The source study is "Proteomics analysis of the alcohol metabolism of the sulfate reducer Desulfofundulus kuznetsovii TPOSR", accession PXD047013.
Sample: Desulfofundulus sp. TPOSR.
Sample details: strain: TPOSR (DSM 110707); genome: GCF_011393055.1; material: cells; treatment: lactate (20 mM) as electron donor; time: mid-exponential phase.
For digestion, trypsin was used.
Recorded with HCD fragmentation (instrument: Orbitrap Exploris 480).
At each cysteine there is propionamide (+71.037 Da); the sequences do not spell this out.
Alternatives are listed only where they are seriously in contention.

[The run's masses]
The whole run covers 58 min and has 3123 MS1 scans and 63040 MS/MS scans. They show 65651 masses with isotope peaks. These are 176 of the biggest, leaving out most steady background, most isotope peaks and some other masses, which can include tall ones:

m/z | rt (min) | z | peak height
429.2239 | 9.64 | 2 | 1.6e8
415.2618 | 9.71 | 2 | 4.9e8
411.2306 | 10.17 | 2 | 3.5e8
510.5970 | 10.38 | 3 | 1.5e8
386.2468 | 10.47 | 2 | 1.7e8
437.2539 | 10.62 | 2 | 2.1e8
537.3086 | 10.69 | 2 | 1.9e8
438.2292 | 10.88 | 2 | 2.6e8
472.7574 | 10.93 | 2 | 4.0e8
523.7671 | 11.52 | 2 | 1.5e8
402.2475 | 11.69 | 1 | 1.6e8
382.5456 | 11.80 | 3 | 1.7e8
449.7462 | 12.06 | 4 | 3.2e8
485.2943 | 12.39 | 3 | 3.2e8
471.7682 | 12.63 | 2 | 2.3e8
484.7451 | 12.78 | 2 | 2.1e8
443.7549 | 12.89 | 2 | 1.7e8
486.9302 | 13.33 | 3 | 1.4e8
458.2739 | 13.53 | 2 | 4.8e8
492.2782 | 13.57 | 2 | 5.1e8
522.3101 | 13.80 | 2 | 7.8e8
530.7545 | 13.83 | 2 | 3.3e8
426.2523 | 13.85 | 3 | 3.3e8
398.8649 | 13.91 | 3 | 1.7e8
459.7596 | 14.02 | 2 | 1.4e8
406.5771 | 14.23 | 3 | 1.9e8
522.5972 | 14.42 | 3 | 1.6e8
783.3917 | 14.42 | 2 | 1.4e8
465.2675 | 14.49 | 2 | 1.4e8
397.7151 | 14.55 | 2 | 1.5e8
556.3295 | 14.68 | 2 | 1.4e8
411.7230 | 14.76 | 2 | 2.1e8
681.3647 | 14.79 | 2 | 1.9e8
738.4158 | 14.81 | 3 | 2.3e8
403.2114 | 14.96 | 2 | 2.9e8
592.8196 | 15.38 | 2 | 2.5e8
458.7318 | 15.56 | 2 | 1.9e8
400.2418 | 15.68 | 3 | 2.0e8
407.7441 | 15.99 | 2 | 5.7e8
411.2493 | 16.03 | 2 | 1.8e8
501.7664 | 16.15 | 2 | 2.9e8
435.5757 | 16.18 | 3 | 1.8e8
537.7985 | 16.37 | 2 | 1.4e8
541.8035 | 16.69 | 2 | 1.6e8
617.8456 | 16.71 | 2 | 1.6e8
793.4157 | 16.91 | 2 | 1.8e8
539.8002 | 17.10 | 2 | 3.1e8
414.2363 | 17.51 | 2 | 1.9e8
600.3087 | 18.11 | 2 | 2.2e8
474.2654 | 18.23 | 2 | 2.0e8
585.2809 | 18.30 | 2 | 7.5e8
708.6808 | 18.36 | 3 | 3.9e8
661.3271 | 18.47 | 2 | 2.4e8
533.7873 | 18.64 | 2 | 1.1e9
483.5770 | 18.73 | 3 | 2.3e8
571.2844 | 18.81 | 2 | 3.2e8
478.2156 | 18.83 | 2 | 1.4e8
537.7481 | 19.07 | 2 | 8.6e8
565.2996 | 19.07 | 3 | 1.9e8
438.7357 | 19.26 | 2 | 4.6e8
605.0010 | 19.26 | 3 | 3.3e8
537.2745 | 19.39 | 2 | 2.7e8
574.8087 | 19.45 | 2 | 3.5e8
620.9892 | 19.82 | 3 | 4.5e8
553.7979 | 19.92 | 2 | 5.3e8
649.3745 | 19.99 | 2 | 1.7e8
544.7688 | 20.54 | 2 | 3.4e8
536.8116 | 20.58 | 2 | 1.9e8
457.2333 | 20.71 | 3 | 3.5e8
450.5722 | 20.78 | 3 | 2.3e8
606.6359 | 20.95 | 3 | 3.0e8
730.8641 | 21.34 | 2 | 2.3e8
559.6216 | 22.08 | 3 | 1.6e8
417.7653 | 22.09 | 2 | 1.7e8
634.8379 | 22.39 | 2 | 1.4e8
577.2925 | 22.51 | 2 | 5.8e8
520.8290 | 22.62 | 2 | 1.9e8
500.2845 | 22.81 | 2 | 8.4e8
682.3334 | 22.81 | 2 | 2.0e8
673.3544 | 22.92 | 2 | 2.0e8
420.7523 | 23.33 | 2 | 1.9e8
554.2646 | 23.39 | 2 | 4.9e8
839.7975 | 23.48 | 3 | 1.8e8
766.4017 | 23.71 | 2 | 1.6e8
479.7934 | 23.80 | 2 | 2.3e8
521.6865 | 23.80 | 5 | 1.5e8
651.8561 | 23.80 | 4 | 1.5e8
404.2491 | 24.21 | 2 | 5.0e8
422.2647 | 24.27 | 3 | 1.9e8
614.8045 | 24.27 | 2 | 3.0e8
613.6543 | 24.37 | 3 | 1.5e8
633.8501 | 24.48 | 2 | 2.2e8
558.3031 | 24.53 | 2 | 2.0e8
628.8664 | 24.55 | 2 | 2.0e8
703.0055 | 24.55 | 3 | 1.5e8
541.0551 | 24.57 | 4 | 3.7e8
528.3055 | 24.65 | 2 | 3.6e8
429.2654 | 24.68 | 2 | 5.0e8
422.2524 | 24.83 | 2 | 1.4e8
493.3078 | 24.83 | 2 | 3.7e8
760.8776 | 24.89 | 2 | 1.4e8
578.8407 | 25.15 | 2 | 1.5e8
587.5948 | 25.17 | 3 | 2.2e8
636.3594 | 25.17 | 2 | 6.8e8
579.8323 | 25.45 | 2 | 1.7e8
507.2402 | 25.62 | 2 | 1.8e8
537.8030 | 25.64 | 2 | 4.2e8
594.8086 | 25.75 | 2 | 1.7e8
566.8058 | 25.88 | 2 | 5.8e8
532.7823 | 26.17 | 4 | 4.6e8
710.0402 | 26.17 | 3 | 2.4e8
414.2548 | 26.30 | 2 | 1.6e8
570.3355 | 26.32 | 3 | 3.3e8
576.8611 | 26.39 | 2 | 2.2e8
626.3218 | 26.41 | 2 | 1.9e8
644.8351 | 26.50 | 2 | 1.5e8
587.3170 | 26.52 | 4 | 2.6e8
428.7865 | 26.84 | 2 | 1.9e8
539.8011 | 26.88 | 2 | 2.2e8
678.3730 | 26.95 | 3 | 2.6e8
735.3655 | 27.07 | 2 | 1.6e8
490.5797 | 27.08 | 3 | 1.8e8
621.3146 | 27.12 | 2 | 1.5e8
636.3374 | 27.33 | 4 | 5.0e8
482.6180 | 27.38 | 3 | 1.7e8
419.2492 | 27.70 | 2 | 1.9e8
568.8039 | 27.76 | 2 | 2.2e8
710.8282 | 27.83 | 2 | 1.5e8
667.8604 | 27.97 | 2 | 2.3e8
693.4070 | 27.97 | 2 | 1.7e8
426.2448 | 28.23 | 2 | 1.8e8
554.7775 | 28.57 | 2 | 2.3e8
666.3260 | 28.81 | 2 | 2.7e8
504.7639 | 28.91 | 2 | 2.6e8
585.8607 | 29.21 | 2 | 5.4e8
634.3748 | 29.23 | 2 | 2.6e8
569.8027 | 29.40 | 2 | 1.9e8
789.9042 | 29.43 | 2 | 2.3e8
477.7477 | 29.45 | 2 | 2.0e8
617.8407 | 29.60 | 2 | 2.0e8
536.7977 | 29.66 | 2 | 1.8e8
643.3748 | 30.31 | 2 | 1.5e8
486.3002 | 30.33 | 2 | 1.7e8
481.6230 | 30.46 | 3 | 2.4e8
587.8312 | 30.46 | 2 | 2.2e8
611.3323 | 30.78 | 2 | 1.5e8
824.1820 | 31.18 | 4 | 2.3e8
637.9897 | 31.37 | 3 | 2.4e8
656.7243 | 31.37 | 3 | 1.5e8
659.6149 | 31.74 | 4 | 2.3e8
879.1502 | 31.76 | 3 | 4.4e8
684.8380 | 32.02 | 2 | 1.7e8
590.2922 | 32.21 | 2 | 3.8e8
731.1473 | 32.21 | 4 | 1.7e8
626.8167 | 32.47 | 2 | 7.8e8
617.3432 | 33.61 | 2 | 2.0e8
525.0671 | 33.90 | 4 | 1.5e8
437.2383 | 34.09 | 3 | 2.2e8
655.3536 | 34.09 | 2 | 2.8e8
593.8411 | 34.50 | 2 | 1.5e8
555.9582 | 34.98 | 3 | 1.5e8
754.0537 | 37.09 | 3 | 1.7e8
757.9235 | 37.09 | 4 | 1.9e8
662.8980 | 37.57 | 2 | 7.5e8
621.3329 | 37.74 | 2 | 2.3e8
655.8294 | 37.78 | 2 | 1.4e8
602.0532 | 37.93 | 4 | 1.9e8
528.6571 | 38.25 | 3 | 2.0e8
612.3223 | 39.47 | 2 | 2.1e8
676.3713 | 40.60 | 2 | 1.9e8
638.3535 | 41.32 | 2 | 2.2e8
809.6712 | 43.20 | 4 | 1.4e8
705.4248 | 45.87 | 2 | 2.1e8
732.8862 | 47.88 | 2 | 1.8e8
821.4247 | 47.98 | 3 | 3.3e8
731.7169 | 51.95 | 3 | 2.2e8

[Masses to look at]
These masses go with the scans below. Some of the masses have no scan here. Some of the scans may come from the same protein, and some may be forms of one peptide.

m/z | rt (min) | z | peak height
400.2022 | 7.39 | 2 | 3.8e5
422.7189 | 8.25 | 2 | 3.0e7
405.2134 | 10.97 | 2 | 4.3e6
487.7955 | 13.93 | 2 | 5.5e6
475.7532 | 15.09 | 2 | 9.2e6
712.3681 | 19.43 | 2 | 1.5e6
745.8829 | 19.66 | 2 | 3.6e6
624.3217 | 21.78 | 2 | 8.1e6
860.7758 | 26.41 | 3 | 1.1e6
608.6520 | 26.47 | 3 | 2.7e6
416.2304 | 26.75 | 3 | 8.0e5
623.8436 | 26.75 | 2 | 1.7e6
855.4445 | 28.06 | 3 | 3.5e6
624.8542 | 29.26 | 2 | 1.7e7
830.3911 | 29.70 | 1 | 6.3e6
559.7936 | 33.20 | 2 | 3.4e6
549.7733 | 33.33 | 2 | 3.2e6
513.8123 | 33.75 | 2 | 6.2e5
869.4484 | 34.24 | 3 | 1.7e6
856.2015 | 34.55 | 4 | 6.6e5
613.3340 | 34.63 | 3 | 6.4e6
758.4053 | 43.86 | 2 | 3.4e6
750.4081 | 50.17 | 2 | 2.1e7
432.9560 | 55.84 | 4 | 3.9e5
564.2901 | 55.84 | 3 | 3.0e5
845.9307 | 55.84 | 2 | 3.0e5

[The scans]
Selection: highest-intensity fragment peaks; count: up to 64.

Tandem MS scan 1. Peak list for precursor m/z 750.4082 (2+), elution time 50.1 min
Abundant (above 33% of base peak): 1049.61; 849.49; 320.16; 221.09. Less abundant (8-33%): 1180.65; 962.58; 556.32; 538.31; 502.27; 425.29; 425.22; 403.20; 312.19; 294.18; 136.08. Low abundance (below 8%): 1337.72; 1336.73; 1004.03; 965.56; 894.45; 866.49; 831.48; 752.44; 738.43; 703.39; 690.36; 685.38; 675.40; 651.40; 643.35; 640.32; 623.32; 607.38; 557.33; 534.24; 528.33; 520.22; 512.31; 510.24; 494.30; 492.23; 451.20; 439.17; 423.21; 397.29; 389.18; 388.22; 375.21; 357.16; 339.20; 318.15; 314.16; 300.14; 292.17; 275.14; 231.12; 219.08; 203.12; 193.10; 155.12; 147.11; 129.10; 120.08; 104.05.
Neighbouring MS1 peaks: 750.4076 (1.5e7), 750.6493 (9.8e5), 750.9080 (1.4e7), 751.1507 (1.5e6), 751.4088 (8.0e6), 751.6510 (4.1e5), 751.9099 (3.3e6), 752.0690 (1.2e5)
Candidate peptides:
1. YGVMSIPTLIMFK: very strong
Source protein: Thioredoxin (SAMN02745219_02270, A0A1M6ICE5, Desulfofundulus thermosubterraneus)
Peak annotations: 104.05 M immonium, 120.08 F immonium, 129.10 y1-18, 136.08 Y immonium, 147.11 y1, 193.10 a2, 203.12 internal-VM-28, 219.08 internal-MS, 221.09 b2, 231.12 internal-VM, 292.17 a3, 294.18 y2, 300.14 internal-VMS-18, 312.19 internal-IPT, 318.15 internal-VMS, 320.16 b3, 423.21 a4, 451.20 b4, 520.22 b5-18, 538.31 y4, 556.32 internal-PTLIM, 651.40 y5, 703.39 internal-PTLIMF, 752.44 y6, 831.48 y7-18, 849.49 y7, 962.58 y8, 1049.61 y9, 1180.65 y10, 1336.73 y12
Probably mixed in: KYNGQVFGVEDVQDVVEKVLIEAGHAR (4+), giving 640.32 y6, 690.36 b6, 866.49 y8, 894.45 b8

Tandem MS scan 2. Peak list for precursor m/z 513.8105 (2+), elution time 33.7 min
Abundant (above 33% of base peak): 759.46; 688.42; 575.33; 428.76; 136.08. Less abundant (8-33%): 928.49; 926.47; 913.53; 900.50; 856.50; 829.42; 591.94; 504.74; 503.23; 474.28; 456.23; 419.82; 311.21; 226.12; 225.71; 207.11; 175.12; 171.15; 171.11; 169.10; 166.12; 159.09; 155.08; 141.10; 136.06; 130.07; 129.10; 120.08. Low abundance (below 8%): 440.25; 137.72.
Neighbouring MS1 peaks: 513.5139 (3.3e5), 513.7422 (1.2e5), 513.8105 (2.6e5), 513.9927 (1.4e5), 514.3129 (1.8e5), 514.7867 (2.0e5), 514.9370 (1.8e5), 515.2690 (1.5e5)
Candidate peptides:
1. LGPAITIWR: very strong
Source protein: Glutaryl-CoA dehydrogenase (Non-decarboxylating) (SAMN02745219_00003, A0A1M6A4N6, Desulfofundulus thermosubterraneus)
Peak annotations: 141.10 internal-PA-28, 155.08 internal-GP, 159.09 W immonium, 169.10 internal-PA, 171.11 b2, 175.12 y1, 226.12 internal-GPA, 428.76 y7^2, 474.28 y3, 575.33 y4, 688.42 y5, 759.46 y6, 856.50 y7, 913.53 y8

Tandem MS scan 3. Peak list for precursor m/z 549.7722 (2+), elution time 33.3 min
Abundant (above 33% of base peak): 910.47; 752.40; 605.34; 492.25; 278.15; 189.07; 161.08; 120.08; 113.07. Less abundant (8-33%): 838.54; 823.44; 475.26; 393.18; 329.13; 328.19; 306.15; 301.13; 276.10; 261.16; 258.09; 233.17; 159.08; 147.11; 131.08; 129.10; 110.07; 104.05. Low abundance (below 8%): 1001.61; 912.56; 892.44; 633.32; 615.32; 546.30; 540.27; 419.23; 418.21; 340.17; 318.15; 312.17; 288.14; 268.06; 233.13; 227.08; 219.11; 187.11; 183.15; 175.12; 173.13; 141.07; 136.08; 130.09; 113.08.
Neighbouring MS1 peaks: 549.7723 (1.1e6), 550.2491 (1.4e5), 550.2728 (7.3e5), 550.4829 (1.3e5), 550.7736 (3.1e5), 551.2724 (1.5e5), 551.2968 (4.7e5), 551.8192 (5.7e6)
Candidate peptides:
1. GMSAFIVDMK: very strong
Source protein: a variant or close relative of Glutaryl-CoA dehydrogenase (Non-decarboxylating) (SAMN02745219_00003, A0A1M6A4N6, Desulfofundulus thermosubterraneus)
Peak annotations: 104.05 M immonium, 120.08 F immonium, 129.10 y1-18, 130.09 y1-17, 131.08 internal-SA-28, 141.07 internal-SA-18, 147.11 y1, 159.08 internal-SA, 161.08 a2, 189.07 b2, 219.11 internal-AF, 233.17 internal-FI-28, 258.09 b3-18, 261.16 internal-FI, 276.10 b3, 278.15 y2, 288.14 internal-SAF-18, 306.15 internal-SAF, 328.19 internal-IVD, 329.13 b4-18, 393.18 y3, 475.26 internal-FIVD, 492.25 y4, 605.34 y5, 752.40 y6, 823.44 y7, 910.47 y8

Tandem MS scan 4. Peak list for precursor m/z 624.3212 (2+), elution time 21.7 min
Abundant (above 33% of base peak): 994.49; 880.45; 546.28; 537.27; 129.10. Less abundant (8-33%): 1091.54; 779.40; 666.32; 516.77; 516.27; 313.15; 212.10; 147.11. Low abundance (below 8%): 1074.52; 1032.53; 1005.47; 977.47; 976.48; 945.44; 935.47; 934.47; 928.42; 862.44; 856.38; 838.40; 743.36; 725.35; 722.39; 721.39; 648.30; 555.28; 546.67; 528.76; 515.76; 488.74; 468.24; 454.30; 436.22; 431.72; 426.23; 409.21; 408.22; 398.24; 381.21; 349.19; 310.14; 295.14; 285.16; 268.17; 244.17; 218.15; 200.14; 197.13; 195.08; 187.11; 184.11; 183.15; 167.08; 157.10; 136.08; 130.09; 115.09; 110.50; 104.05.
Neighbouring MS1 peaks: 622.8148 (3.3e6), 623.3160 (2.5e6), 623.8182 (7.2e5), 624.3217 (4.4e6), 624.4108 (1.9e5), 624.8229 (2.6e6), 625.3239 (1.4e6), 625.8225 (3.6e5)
Candidate peptides:
1. GVPNTLETSMAK: very strong
Source protein: a variant or close relative of Glutaryl-CoA dehydrogenase (Non-decarboxylating) (SAMN02745219_00003, A0A1M6A4N6, Desulfofundulus thermosubterraneus)
Peak annotations: 104.05 M immonium, 129.10 a2, 130.09 y1-17, 147.11 y1, 157.10 b2, 184.11 internal-PN-28, 197.13 internal-VP, 200.14 y2-18, 212.10 internal-PN, 218.15 y2, 295.14 internal-PNT-18, 313.15 internal-PNT, 349.19 y3, 426.23 internal-PNTL, 431.72 y8-18^2, 436.22 y4, 488.74 y9-18^2, 537.27 y5, 546.28 y10^2, 555.28 internal-PNTLE, 648.30 y6-18, 666.32 y6, 779.40 y7, 862.44 y8-18, 880.45 y8, 976.48 y9-18, 977.47 y9-17, 994.49 y9, 1074.52 y10-17, 1091.54 y10

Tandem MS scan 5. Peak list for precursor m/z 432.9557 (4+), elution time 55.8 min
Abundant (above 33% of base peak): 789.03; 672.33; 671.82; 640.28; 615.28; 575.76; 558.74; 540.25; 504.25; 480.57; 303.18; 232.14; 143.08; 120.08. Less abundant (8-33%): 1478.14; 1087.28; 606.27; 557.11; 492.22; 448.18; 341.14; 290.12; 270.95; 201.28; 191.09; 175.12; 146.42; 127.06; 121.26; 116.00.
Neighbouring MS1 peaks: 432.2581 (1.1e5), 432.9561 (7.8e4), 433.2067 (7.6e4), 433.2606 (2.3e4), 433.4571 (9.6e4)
Candidate peptides:
1. SMAPIIDELAAEFAGR + a calcium ion in place of two protons (+37.947 Da) (site open): weak
Source protein: Thioredoxin (SAMN02745219_02270, A0A1M6ICE5, Desulfofundulus thermosubterraneus), if the peptide is right
Peak annotations: 120.08 F immonium, 175.12 y1, 191.09 a2, 232.14 y2, 290.12 b3, 303.18 y3, 558.74 y10^2, 606.27 y11-18^2, 615.28 y11^2, 671.82 y12^2

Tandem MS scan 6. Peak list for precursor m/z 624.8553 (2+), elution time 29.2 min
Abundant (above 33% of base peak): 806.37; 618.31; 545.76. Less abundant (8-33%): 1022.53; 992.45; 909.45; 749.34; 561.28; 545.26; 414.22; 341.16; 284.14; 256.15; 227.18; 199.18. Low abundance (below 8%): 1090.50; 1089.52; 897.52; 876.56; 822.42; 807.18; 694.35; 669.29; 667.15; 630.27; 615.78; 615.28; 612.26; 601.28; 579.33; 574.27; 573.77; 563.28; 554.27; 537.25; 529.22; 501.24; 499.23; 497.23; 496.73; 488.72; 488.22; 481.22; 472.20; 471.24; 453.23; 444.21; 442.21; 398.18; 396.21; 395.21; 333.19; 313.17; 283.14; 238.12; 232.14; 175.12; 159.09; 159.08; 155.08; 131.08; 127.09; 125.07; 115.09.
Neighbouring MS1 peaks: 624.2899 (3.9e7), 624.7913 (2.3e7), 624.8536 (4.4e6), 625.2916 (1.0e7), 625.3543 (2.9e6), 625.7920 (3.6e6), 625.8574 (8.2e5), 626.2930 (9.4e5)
Candidate peptides:
1. IIISQDALGYR: weak
2. LIISQDALGYR: weak
These differ only by I and L, which have the same mass.
Source protein: Glutaryl-CoA dehydrogenase (Non-decarboxylating) (SAMN02745219_00003, A0A1M6A4N6, Desulfofundulus thermosubterraneus)
Peak annotations, assuming the first: 175.12 y1, 199.18 a2, 227.18 b2, 395.21 y3, 579.33 y5, 694.35 y6, 822.42 y7, 909.45 y8, 1022.53 y9

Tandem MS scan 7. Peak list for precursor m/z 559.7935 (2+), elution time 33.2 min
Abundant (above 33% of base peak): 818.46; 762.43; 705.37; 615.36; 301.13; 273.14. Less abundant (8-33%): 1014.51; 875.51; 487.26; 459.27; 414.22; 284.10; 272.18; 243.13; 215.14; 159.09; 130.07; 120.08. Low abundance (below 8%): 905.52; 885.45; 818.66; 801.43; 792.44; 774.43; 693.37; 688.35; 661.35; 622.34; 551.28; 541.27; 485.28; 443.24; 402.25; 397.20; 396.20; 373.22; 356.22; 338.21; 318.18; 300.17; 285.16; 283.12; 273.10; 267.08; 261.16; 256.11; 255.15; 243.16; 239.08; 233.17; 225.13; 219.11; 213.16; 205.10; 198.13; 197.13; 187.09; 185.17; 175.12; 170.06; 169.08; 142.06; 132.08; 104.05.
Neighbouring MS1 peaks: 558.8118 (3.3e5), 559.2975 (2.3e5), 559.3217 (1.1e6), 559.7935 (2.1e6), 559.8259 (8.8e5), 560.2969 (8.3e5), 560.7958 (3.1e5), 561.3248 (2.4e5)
Candidate peptides:
1. NWLFANTPR: very strong
Source protein: Transposase (SAMN02745219_01524, A0A1M6FRJ3, Desulfofundulus thermosubterraneus)
Peak annotations: 120.08 F immonium, 159.09 W immonium, 175.12 y1, 219.11 internal-FA, 233.17 internal-LF-28, 255.15 y2-17, 261.16 internal-LF, 272.18 y2, 273.14 a2, 283.12 b2-18, 284.10 b2-17, 300.17 internal-WL, 301.13 b2, 373.22 y3, 396.20 b3-18, 414.22 b3, 487.26 y4, 541.27 y5-17, 551.28 precursor-17^2, 688.35 y6-17, 705.37 y6, 801.43 y7-17, 818.46 y7
Probably mixed in: EIIFGVGGGIR (2+), giving 243.13 b2, 402.25 y4, 459.27 y5, 615.36 y7, 762.43 y8, 875.51 y9

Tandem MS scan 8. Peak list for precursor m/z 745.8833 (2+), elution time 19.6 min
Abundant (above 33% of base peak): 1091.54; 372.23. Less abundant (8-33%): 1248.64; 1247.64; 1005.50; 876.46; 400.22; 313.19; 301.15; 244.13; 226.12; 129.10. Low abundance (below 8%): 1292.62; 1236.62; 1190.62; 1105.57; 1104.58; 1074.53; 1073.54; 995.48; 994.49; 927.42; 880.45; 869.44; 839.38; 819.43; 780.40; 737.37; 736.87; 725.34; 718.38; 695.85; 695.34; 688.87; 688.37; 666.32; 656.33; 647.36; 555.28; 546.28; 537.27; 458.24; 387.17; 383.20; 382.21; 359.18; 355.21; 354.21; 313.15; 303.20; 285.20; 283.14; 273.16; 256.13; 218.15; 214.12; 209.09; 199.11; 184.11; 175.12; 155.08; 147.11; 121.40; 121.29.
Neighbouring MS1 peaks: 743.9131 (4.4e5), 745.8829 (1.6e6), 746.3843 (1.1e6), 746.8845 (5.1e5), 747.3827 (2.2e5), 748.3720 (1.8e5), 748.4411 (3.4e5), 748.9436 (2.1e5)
Against scan 4, the neutral mass is about 243.12 Da heavier. Recurring here: scan 4's y1, y2, y5, y6, y8, y9, y10 and y10^2. Moved by the same mass: scan 4's b2 to 400.22 (b4 here).
Candidate peptides:
1. DKGVPNTLETSMAK: very strong
Source protein: a variant or close relative of Glutaryl-CoA dehydrogenase (Non-decarboxylating) (SAMN02745219_00003, A0A1M6A4N6, Desulfofundulus thermosubterraneus)
Peak annotations: 129.10 y1-18, 147.11 y1, 218.15 y2, 226.12 b2-18, 244.13 b2, 273.16 a3, 283.14 b3-18, 285.20 internal-KGV, 301.15 b3, 372.23 a4, 382.21 b4-18, 383.20 b4-17, 400.22 b4, 537.27 y5, 546.28 y10^2, 555.28 internal-PNTLE, 656.33 internal-PNTLET, 666.32 y6, 688.37 y13^2, 695.34 b7-17, 736.87 precursor-18^2, 737.37 precursor-17^2, 880.45 y8, 994.49 y9, 1073.54 y10-18, 1074.53 y10-17, 1091.54 y10, 1190.62 y11, 1247.64 y12, 1248.64 y12 iso1

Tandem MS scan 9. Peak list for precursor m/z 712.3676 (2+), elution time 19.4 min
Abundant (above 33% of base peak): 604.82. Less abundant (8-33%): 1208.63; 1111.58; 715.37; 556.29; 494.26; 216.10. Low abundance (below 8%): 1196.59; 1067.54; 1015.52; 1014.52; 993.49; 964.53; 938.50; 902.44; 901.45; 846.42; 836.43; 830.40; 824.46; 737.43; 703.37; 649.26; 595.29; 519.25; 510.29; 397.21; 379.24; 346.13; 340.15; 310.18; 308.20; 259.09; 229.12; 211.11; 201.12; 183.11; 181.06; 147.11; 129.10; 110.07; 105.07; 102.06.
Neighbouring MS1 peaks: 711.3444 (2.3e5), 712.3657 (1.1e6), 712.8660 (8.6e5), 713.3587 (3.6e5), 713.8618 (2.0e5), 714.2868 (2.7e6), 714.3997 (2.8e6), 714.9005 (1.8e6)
Candidate peptides:
1. SQPPLADPVSQER: very strong
Source protein: Methyl-viologen-reducing hydrogenase, delta subunit (SAMN02745219_00995, A0A1M6DTN6, Desulfofundulus thermosubterraneus)
Peak annotations: 102.06 E immonium, 216.10 b2, 308.20 internal-PPL, 379.24 internal-PPLA, 397.21 internal-PLAD, 494.26 internal-PPLAD, 519.25 y4, 556.29 y10^2, 604.82 y11^2, 703.37 precursor-18^2, 715.37 y6, 830.40 y7, 901.45 y8, 1014.52 y9, 1015.52 y9 iso1, 1111.58 y10, 1208.63 y11

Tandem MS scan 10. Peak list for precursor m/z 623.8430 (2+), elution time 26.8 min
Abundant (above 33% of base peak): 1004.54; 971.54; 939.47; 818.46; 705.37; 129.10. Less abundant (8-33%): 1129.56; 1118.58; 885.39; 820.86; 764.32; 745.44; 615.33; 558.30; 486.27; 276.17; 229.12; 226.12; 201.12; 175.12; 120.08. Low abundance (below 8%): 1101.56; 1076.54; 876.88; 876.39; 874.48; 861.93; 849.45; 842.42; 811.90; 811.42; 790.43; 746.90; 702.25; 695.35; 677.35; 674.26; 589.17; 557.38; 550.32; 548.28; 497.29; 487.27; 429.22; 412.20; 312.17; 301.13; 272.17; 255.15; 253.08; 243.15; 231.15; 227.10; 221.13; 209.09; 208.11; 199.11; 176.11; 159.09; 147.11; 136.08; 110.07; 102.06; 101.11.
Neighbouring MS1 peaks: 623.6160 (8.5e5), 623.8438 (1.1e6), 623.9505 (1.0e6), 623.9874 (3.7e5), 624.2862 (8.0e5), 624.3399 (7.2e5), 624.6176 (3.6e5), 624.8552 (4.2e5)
Compared with scan 7, this peptide measures about 128.10 Da heavier. Shared peaks include scan 7's y1, y2, y4, y6 and y7. Shifted by that mass: scan 7's b2 to 429.22 (b3 here).
Candidate peptides:
1. KNWLFANTPR: very strong
Source protein: Transposase (SAMN02745219_01524, A0A1M6FRJ3, Desulfofundulus thermosubterraneus)
Peak annotations: 101.11 a1, 120.08 F immonium, 159.09 W immonium, 175.12 y1, 226.12 b2-17, 243.15 b2, 255.15 y2-17, 272.17 y2, 412.20 b3-17, 429.22 b3, 487.27 y4, 558.30 y5, 615.33 precursor-17^2, 705.37 y6, 818.46 y7, 1004.54 y8, 1101.56 y9-17, 1118.58 y9
Probably mixed in: FKPEGMGLIVR (2+), giving 276.17 b2, 557.38 y5, 745.44 y7, 874.48 y8, 971.54 y9

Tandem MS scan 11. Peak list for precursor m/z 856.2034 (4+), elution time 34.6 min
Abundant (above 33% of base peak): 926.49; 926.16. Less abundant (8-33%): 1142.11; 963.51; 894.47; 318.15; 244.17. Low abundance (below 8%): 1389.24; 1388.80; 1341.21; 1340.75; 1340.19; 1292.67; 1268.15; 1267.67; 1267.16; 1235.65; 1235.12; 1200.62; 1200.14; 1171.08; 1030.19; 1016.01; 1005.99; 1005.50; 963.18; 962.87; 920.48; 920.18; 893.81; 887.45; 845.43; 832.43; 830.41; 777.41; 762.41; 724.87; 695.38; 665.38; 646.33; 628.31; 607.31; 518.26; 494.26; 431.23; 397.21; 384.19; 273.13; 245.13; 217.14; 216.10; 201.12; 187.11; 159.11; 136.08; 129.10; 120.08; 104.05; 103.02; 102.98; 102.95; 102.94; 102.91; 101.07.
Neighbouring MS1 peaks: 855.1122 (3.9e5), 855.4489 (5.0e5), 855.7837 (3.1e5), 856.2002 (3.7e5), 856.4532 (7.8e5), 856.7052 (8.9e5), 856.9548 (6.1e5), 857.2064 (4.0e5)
Candidate peptides:
1. SVMLSQPPLADPVSQERQEPDLKVVASFEPK: strong
Source protein: Methyl-viologen-reducing hydrogenase, delta subunit (SAMN02745219_00995, A0A1M6DTN6, Desulfofundulus thermosubterraneus)
Peak annotations: 101.07 Q immonium, 104.05 M immonium, 120.08 F immonium, 129.10 y1-18, 159.11 a2, 187.11 b2, 244.17 y2, 318.15 b3, 397.21 internal-PLAD, 431.23 b4, 494.26 internal-PPLAD, 518.26 b5, 607.31 y5, 628.31 b6-18, 646.33 b6, 665.38 y12^2, 777.41 y7, 893.81 y24^3, 926.16 y25^3, 926.49 y25^3 iso1, 1142.11 y20^2, 1235.12 y22^2, 1340.19 y24^2

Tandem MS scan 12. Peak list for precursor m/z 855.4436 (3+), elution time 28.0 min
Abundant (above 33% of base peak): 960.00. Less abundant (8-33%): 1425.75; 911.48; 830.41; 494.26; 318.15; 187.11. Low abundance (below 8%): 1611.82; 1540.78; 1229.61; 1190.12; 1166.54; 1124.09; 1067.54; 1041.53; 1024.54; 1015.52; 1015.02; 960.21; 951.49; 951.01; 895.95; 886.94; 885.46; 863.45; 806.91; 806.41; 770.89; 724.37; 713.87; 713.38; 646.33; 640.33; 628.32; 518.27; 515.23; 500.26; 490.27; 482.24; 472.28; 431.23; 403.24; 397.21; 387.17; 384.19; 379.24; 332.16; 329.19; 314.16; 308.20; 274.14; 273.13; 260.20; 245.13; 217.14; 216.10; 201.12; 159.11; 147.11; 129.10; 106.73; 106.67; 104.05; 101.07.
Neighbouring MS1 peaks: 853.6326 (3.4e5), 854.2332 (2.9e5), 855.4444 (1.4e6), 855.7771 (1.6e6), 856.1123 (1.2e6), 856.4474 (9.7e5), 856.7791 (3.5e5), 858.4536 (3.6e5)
Relative to scan 11, this peptide measures about 857.48 Da lighter. Shared peaks include scan 11's b2, b3, b4, b5 and b6. Moved by the same mass, divided by the ion's charge: scan 11's y20^2 to 713.38 (y12^2 here), y24^2 to 911.48 (y16^2 here).
Candidate peptides:
1. SVMLSQPPLADPVSQERQEPDLK: very strong
Source protein: Methyl-viologen-reducing hydrogenase, delta subunit (SAMN02745219_00995, A0A1M6DTN6, Desulfofundulus thermosubterraneus)
Peak annotations: 101.07 Q immonium, 104.05 M immonium, 129.10 y1-18, 147.11 y1, 159.11 a2, 187.11 b2, 201.12 internal-LS, 216.10 internal-SQ, 217.14 internal-ML-28, 245.13 internal-ML, 260.20 y2, 308.20 internal-PPL, 314.16 internal-MLS-18, 318.15 b3, 329.19 internal-LSQ, 332.16 internal-MLS, 379.24 internal-PPLA, 397.21 internal-PLAD, 403.24 a4, 431.23 b4, 472.28 y4, 490.27 a5, 494.26 internal-PPLAD, 500.26 b5-18, 518.27 b5, 628.32 b6-18, 646.33 b6, 713.38 y12^2, 770.89 y13^2, 806.41 y14^2, 806.91 y14^2 iso1, 911.48 y16^2, 951.01 y17-18^2, 951.49 y17-17^2, 960.00 y17^2, 1015.02 y18-18^2, 1015.52 y18-17^2, 1024.54 b10, 1067.54 y19^2, 1124.09 y20^2, 1229.61 y10, 1425.75 y12, 1540.78 y13, 1611.82 y14

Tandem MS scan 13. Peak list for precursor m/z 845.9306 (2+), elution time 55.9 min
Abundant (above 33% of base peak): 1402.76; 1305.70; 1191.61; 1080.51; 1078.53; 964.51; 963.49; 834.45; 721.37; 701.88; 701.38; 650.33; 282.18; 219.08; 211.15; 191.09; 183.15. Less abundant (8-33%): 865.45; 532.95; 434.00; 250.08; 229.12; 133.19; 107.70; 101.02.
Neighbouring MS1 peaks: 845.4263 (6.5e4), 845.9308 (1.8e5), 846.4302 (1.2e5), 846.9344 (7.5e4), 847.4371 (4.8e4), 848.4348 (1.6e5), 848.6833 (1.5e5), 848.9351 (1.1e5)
Candidate peptides:
1. SMAPIIDELAAEFAGR: very strong
Source protein: Thioredoxin (SAMN02745219_02270, A0A1M6ICE5, Desulfofundulus thermosubterraneus)
Peak annotations: 183.15 internal-PI-28, 191.09 a2, 211.15 internal-PI, 219.08 b2, 229.12 internal-ID, 282.18 internal-API, 650.33 y6, 701.38 y13^2, 701.88 y13^2 iso1, 721.37 y7, 834.45 y8, 963.49 y9, 1078.53 y10, 1191.61 y11

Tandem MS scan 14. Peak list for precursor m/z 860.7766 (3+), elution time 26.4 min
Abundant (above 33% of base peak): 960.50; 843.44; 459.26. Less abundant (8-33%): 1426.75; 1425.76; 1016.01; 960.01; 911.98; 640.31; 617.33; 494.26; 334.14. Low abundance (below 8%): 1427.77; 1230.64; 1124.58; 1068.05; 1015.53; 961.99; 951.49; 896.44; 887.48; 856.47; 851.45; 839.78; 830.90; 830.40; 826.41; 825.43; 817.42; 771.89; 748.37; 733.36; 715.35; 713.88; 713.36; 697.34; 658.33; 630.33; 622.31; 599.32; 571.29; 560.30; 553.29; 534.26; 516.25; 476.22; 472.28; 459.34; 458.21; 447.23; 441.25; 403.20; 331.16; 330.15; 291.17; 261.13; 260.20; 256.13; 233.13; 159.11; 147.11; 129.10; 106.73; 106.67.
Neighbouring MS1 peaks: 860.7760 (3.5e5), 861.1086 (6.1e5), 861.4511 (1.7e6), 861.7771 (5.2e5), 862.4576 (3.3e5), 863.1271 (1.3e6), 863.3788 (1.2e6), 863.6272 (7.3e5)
Against scan 12, the neutral mass is about 16.00 Da heavier. Shared peaks include that scan's y1, y2, y4, y12, y12^2 and y17^2. Shifted by that mass: that scan's b3 to 334.14, b4 to 447.23, b5 to 534.26.
Candidate peptides:
1. SVM[+15.9949]LSQPPLADPVSQERQEPDLK: strong
Source protein: Methyl-viologen-reducing hydrogenase, delta subunit (SAMN02745219_00995, A0A1M6DTN6, Desulfofundulus thermosubterraneus)
Peak annotations: 129.10 y1-18, 147.11 y1, 159.11 a2, 260.20 y2, 334.14 b3, 447.23 b4, 472.28 y4, 516.25 b5-18, 534.26 b5, 713.36 y12^2, 951.49 b9-18, 960.01 y17^2, 1015.53 y18-17^2, 1124.58 y9-18, 1425.76 y12

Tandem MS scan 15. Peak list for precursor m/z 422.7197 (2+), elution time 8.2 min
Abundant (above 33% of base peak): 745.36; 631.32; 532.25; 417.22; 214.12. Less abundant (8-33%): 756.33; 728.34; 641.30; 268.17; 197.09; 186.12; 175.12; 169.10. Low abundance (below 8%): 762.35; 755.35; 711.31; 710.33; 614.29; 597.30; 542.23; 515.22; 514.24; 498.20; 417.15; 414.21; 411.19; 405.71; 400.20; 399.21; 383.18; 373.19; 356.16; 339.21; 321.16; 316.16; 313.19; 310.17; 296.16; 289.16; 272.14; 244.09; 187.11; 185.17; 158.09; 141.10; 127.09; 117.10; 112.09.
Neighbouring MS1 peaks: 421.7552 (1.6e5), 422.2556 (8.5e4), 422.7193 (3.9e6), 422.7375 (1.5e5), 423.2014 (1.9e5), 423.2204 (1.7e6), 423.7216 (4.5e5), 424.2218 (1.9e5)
Candidate peptides:
1. VNVDQNR: very strong
Source protein: Thioredoxin (SAMN02745219_02270, A0A1M6ICE5, Desulfofundulus thermosubterraneus)
Peak annotations: 112.09 R-17 immonium, 158.09 y1-17, 175.12 y1, 186.12 a2, 197.09 b2-17, 214.12 b2, 244.09 internal-DQ, 272.14 y2-17, 289.16 y2, 296.16 b3-17, 313.19 b3, 316.16 y5^2, 373.19 y6^2, 399.21 y3-18, 400.20 y3-17, 411.19 b4-17, 414.21 precursor-17^2, 417.22 y3, 514.24 y4-18, 515.22 y4-17, 532.25 y4, 614.29 y5-17, 631.32 y5, 728.34 y6-17, 745.36 y6

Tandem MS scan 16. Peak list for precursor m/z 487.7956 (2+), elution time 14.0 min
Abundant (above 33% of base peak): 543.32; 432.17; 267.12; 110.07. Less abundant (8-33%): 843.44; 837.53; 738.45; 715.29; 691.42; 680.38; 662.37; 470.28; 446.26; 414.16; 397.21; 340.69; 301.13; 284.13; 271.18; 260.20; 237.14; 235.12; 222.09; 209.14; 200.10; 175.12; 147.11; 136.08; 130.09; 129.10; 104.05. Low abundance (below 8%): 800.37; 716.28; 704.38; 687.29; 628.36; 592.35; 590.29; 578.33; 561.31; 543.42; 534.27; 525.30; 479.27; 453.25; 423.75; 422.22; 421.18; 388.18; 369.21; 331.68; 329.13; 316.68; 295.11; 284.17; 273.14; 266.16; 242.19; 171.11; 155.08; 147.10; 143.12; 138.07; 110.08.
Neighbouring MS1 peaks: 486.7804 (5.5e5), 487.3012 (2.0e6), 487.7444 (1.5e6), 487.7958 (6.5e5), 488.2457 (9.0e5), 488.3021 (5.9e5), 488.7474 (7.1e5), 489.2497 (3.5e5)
Candidate peptides:
1. HVLEVLHK: very strong
Source protein: Uncharacterized protein (SAMN02745219_02334, A0A1M6II45, Desulfofundulus thermosubterraneus)
Peak annotations: 110.07 H immonium, 129.10 y1-18, 130.09 y1-17, 147.11 y1, 209.14 a2, 237.14 b2, 266.16 y2-18, 284.17 y2, 479.27 b4, 578.33 b5, 691.42 b6, 738.45 y6, 837.53 y7
Probably mixed in: MYHPGEIK (2+), giving 260.20 y2, 295.11 b2, 432.17 b3, 446.26 y4, 543.32 y5, 680.38 y6, 715.29 b6

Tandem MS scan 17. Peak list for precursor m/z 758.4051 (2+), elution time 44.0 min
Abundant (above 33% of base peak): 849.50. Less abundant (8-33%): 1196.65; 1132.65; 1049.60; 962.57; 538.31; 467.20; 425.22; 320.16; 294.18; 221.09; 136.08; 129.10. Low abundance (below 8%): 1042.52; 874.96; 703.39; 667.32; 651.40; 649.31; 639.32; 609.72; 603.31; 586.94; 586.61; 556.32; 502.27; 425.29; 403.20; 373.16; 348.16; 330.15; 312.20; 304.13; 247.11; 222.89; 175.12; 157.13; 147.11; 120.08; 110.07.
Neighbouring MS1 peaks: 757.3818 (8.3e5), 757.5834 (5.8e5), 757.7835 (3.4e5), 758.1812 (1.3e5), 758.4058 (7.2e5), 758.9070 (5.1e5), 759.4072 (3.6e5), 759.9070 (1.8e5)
Relative to scan 1, this peptide measures about 15.99 Da heavier. Recurring here: that scan's b3, y1, y2, y4, y5, y7, y8 and y9. Moved by the same mass: that scan's b4 to 467.20, y10 to 1196.65.
Candidate peptides:
1. YGVM[+15.9949]SIPTLIMFK: very strong
Source protein: Thioredoxin (SAMN02745219_02270, A0A1M6ICE5, Desulfofundulus thermosubterraneus)
Peak annotations: 120.08 F immonium, 129.10 y1-18, 136.08 Y immonium, 147.11 y1, 221.09 b2, 247.11 internal-VM[+15.9949], 294.18 y2, 304.13 internal-GVM[+15.9949], 320.16 b3, 330.15 internal-M[+15.9949]SI-18, 348.16 internal-M[+15.9949]SI, 403.20 b4-64, 425.22 y3, 467.20 b4, 538.31 y4, 556.32 internal-PTLIM, 639.32 a6, 649.31 b6-18, 651.40 y5, 667.32 b6, 703.39 internal-PTLIMF, 849.50 y7, 962.57 y8, 1049.60 y9, 1132.65 y10-64, 1196.65 y10

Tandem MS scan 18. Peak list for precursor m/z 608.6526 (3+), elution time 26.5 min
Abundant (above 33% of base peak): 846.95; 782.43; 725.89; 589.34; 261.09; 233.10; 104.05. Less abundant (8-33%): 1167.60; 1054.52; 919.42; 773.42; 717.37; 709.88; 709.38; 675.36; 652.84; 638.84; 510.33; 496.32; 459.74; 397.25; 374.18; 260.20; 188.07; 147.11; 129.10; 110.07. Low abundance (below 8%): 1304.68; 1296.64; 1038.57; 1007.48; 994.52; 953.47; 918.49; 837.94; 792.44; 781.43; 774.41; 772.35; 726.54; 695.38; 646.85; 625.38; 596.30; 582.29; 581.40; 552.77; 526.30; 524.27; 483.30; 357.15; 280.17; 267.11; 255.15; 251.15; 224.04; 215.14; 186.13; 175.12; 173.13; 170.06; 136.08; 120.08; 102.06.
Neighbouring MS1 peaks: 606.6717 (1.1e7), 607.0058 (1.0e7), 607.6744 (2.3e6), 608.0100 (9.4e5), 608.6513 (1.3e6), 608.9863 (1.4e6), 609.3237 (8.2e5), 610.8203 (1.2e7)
Candidate peptides:
1. MELTGDPDRALVEHLK: very strong
Source protein: Uncharacterized protein (SAMN02745219_02334, A0A1M6II45, Desulfofundulus thermosubterraneus)
Peak annotations: 102.06 E immonium, 104.05 M immonium, 110.07 H immonium, 129.10 y1-18, 147.11 y1, 215.14 internal-LT, 233.10 a2, 251.15 internal-HL, 260.20 y2, 261.09 b2, 267.11 internal-EH, 374.18 b3, 483.30 y8^2, 526.30 y4, 589.34 y10^2, 646.85 y11^2, 675.36 y12^2, 717.37 y13-17^2, 725.89 y13^2, 773.42 y14-18^2, 782.43 y14^2, 837.94 y15-18^2, 846.95 y15^2

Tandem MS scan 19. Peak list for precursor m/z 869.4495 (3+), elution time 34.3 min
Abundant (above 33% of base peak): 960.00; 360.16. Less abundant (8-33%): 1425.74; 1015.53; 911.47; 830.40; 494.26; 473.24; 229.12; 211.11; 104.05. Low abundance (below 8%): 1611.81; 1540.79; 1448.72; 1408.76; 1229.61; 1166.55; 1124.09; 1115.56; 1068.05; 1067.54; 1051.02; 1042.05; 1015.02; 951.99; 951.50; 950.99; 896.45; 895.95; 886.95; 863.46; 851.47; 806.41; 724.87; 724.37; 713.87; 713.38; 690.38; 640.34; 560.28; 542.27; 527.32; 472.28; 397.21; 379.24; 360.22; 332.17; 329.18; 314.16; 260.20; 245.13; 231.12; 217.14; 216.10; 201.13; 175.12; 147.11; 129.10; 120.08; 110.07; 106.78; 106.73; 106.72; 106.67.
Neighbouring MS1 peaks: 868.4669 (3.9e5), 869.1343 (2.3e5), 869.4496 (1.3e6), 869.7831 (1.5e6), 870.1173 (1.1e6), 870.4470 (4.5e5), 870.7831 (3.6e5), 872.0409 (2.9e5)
Relative to scan 12, this peptide measures about 42.02 Da heavier. Shared peaks include that scan's y12, y12^2, y14, y14^2, y16^2, y17^2, y19^2 and y20^2. Moved by the same mass: scan 12's b2 to 229.12, b3 to 360.16, b4 to 473.24, b5 to 560.28.
Candidate peptides:
1. [+42.0106]-SVMLSQPPLADPVSQERQEPDLK: very strong
Source protein: Methyl-viologen-reducing hydrogenase, delta subunit (SAMN02745219_00995, A0A1M6DTN6, Desulfofundulus thermosubterraneus)
Peak annotations: 104.05 M immonium, 129.10 y1-18, 147.11 y1, 201.13 a2, 211.11 b2-18, 216.10 internal-SQ, 217.14 internal-ML-28, 229.12 b2, 231.12 internal-VM, 245.13 internal-ML, 260.20 y2, 329.18 internal-LSQ, 332.17 a3, 360.16 b3, 379.24 internal-PPLA, 397.21 internal-PLAD, 472.28 y4, 473.24 b4, 494.26 internal-PPLAD, 542.27 b5-18, 560.28 b5, 713.38 y12^2, 713.87 y12^2 iso1, 806.41 y14^2, 911.47 y16^2, 950.99 y17-18^2, 960.00 y17^2, 1015.02 y18-18^2, 1015.53 y18-17^2, 1067.54 y19^2, 1124.09 y20^2, 1425.74 y12, 1611.81 y14

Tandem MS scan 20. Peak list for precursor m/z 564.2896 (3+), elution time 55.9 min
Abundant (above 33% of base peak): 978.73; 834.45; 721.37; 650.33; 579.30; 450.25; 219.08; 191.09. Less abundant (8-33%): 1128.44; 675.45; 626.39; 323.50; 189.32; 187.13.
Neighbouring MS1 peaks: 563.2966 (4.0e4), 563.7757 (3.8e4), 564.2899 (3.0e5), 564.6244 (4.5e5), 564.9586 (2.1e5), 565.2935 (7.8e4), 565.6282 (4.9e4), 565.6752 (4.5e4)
Same neutral mass as scan 13, at another charge and at about the same time. The peaks in common include that scan's b2, y6, y7 and y8.
Candidate peptides:
1. SMAPIIDELAAEFAGR: strong
Source protein: Thioredoxin (SAMN02745219_02270, A0A1M6ICE5, Desulfofundulus thermosubterraneus)
Peak annotations: 191.09 a2, 219.08 b2, 450.25 y4, 579.30 y5, 650.33 y6, 721.37 y7, 834.45 y8

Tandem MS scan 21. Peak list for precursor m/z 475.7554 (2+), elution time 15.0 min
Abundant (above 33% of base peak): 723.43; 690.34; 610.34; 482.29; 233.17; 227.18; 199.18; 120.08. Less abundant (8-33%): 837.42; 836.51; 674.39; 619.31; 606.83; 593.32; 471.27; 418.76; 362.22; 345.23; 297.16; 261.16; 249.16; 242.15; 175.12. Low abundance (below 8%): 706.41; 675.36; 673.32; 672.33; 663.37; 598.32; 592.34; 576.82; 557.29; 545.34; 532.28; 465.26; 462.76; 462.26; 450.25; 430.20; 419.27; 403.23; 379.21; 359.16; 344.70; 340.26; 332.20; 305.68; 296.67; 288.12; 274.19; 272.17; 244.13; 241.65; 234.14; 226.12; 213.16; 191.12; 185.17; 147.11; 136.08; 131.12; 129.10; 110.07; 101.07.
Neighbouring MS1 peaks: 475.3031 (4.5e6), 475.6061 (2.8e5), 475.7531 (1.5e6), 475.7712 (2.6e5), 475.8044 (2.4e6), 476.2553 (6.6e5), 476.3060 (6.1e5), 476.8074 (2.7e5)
Candidate peptides:
1. LFASEAANK: very strong
Source protein: Glutaryl-CoA dehydrogenase (Non-decarboxylating) (SAMN02745219_00003, A0A1M6A4N6, Desulfofundulus thermosubterraneus)
Peak annotations: 120.08 F immonium, 129.10 y1-18, 147.11 y1, 233.17 a2, 244.13 y2-17, 261.16 b2, 288.12 internal-ASE, 332.20 b3, 359.16 internal-ASEA, 403.23 y4, 532.28 y5, 619.31 b6, 672.33 b7-18, 673.32 y7-17, 690.34 b7, 837.42 y8

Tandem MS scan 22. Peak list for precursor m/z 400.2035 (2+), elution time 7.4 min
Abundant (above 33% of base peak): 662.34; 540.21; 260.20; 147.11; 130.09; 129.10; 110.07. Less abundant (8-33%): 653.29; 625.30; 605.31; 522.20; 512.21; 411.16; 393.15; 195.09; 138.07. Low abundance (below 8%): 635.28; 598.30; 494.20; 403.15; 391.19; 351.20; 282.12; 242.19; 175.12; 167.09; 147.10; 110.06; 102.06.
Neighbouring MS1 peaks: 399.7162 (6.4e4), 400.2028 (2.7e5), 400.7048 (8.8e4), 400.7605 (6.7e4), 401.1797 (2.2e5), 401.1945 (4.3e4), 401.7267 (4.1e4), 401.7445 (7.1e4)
Candidate peptides:
1. HGSEELK: very strong
Source protein: Glutaryl-CoA dehydrogenase (Non-decarboxylating) (SAMN02745219_00003, A0A1M6A4N6, Desulfofundulus thermosubterraneus)
Peak annotations: 102.06 E immonium, 110.07 H immonium, 129.10 y1-18, 130.09 y1-17, 147.11 y1, 167.09 a2, 195.09 b2, 242.19 y2-18, 260.20 y2, 282.12 b3, 391.19 precursor-18^2, 393.15 b4-18, 403.15 internal-GSEE, 411.16 b4, 522.20 b5-18, 540.21 b5, 605.31 y5, 625.30 a6, 635.28 b6-18, 653.29 b6, 662.34 y6

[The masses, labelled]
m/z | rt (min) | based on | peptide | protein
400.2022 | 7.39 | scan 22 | HGSEELK | Glutaryl-CoA dehydrogenase (Non-decarboxylating) (A0A1M6A4N6)
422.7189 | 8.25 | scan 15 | VNVDQNR | Thioredoxin (A0A1M6ICE5)
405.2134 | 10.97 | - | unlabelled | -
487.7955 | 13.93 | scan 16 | HVLEVLHK | Uncharacterized protein (A0A1M6II45)
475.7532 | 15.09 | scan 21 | LFASEAANK | Glutaryl-CoA dehydrogenase (Non-decarboxylating) (A0A1M6A4N6)
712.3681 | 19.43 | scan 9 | SQPPLADPVSQER | Methyl-viologen-reducing hydrogenase, delta subunit (A0A1M6DTN6)
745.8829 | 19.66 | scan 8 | DKGVPNTLETSMAK | a variant or close relative of Glutaryl-CoA dehydrogenase (Non-decarboxylating) (A0A1M6A4N6)
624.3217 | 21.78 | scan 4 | GVPNTLETSMAK | a variant or close relative of Glutaryl-CoA dehydrogenase (Non-decarboxylating) (A0A1M6A4N6)
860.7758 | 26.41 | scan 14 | SVM[+15.9949]LSQPPLADPVSQERQEPDLK | Methyl-viologen-reducing hydrogenase, delta subunit (A0A1M6DTN6)
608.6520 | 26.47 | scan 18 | MELTGDPDRALVEHLK | Uncharacterized protein (A0A1M6II45)
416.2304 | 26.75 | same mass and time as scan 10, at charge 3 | KNWLFANTPR | Transposase (A0A1M6FRJ3)
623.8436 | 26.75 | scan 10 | KNWLFANTPR | Transposase (A0A1M6FRJ3)
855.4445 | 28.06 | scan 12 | SVMLSQPPLADPVSQERQEPDLK | Methyl-viologen-reducing hydrogenase, delta subunit (A0A1M6DTN6)
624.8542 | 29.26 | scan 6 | IIISQDALGYR (I or L uncertain) | Glutaryl-CoA dehydrogenase (Non-decarboxylating) (A0A1M6A4N6)
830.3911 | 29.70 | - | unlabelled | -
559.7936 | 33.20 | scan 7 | NWLFANTPR | Transposase (A0A1M6FRJ3)
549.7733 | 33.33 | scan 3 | GMSAFIVDMK | a variant or close relative of Glutaryl-CoA dehydrogenase (Non-decarboxylating) (A0A1M6A4N6)
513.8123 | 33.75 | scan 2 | LGPAITIWR | Glutaryl-CoA dehydrogenase (Non-decarboxylating) (A0A1M6A4N6)
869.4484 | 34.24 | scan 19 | [+42.0106]-SVMLSQPPLADPVSQERQEPDLK | Methyl-viologen-reducing hydrogenase, delta subunit (A0A1M6DTN6)
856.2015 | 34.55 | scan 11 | SVMLSQPPLADPVSQERQEPDLKVVASFEPK | Methyl-viologen-reducing hydrogenase, delta subunit (A0A1M6DTN6)
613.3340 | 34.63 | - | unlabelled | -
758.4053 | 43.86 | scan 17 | YGVM[+15.9949]SIPTLIMFK | Thioredoxin (A0A1M6ICE5)
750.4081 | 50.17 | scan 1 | YGVMSIPTLIMFK | Thioredoxin (A0A1M6ICE5)
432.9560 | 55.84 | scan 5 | SMAPIIDELAAEFAGR and a calcium ion in place of two protons (+37.947 Da), position not fixed by the fragments (only a guess) | Thioredoxin (A0A1M6ICE5), if the peptide is right
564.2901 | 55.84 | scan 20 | SMAPIIDELAAEFAGR | Thioredoxin (A0A1M6ICE5)
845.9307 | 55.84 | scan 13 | SMAPIIDELAAEFAGR | Thioredoxin (A0A1M6ICE5)

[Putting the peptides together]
- Scans 1, 13, 15, 17 and 20: 3 peptides of Thioredoxin (SAMN02745219_02270, A0A1M6ICE5, Desulfofundulus thermosubterraneus). These scans cover residues 35-50, 56-62 and 68-80 of its 105 residues. Scan 5 may belong here too.
- Scans 2, 3, 4, 6, 8, 21 and 22: 7 peptides of Glutaryl-CoA dehydrogenase (Non-decarboxylating) (SAMN02745219_00003, A0A1M6A4N6, Desulfofundulus thermosubterraneus) or of its close relatives.
- Scans 7 and 10: 2 peptides of Transposase (SAMN02745219_01524, A0A1M6FRJ3, Desulfofundulus thermosubterraneus). These scans cover residues 478-487 of its 549 residues.
- Scans 9, 11, 12, 14 and 19: 3 peptides of Methyl-viologen-reducing hydrogenase, delta subunit (SAMN02745219_00995, A0A1M6DTN6, Desulfofundulus thermosubterraneus). These scans cover residues 2-32 of its 91 residues.
- Scans 16 and 18: 2 peptides of Uncharacterized protein (SAMN02745219_02334, A0A1M6II45, Desulfofundulus thermosubterraneus). These scans cover residues 38-53 and 93-100 of its 114 residues.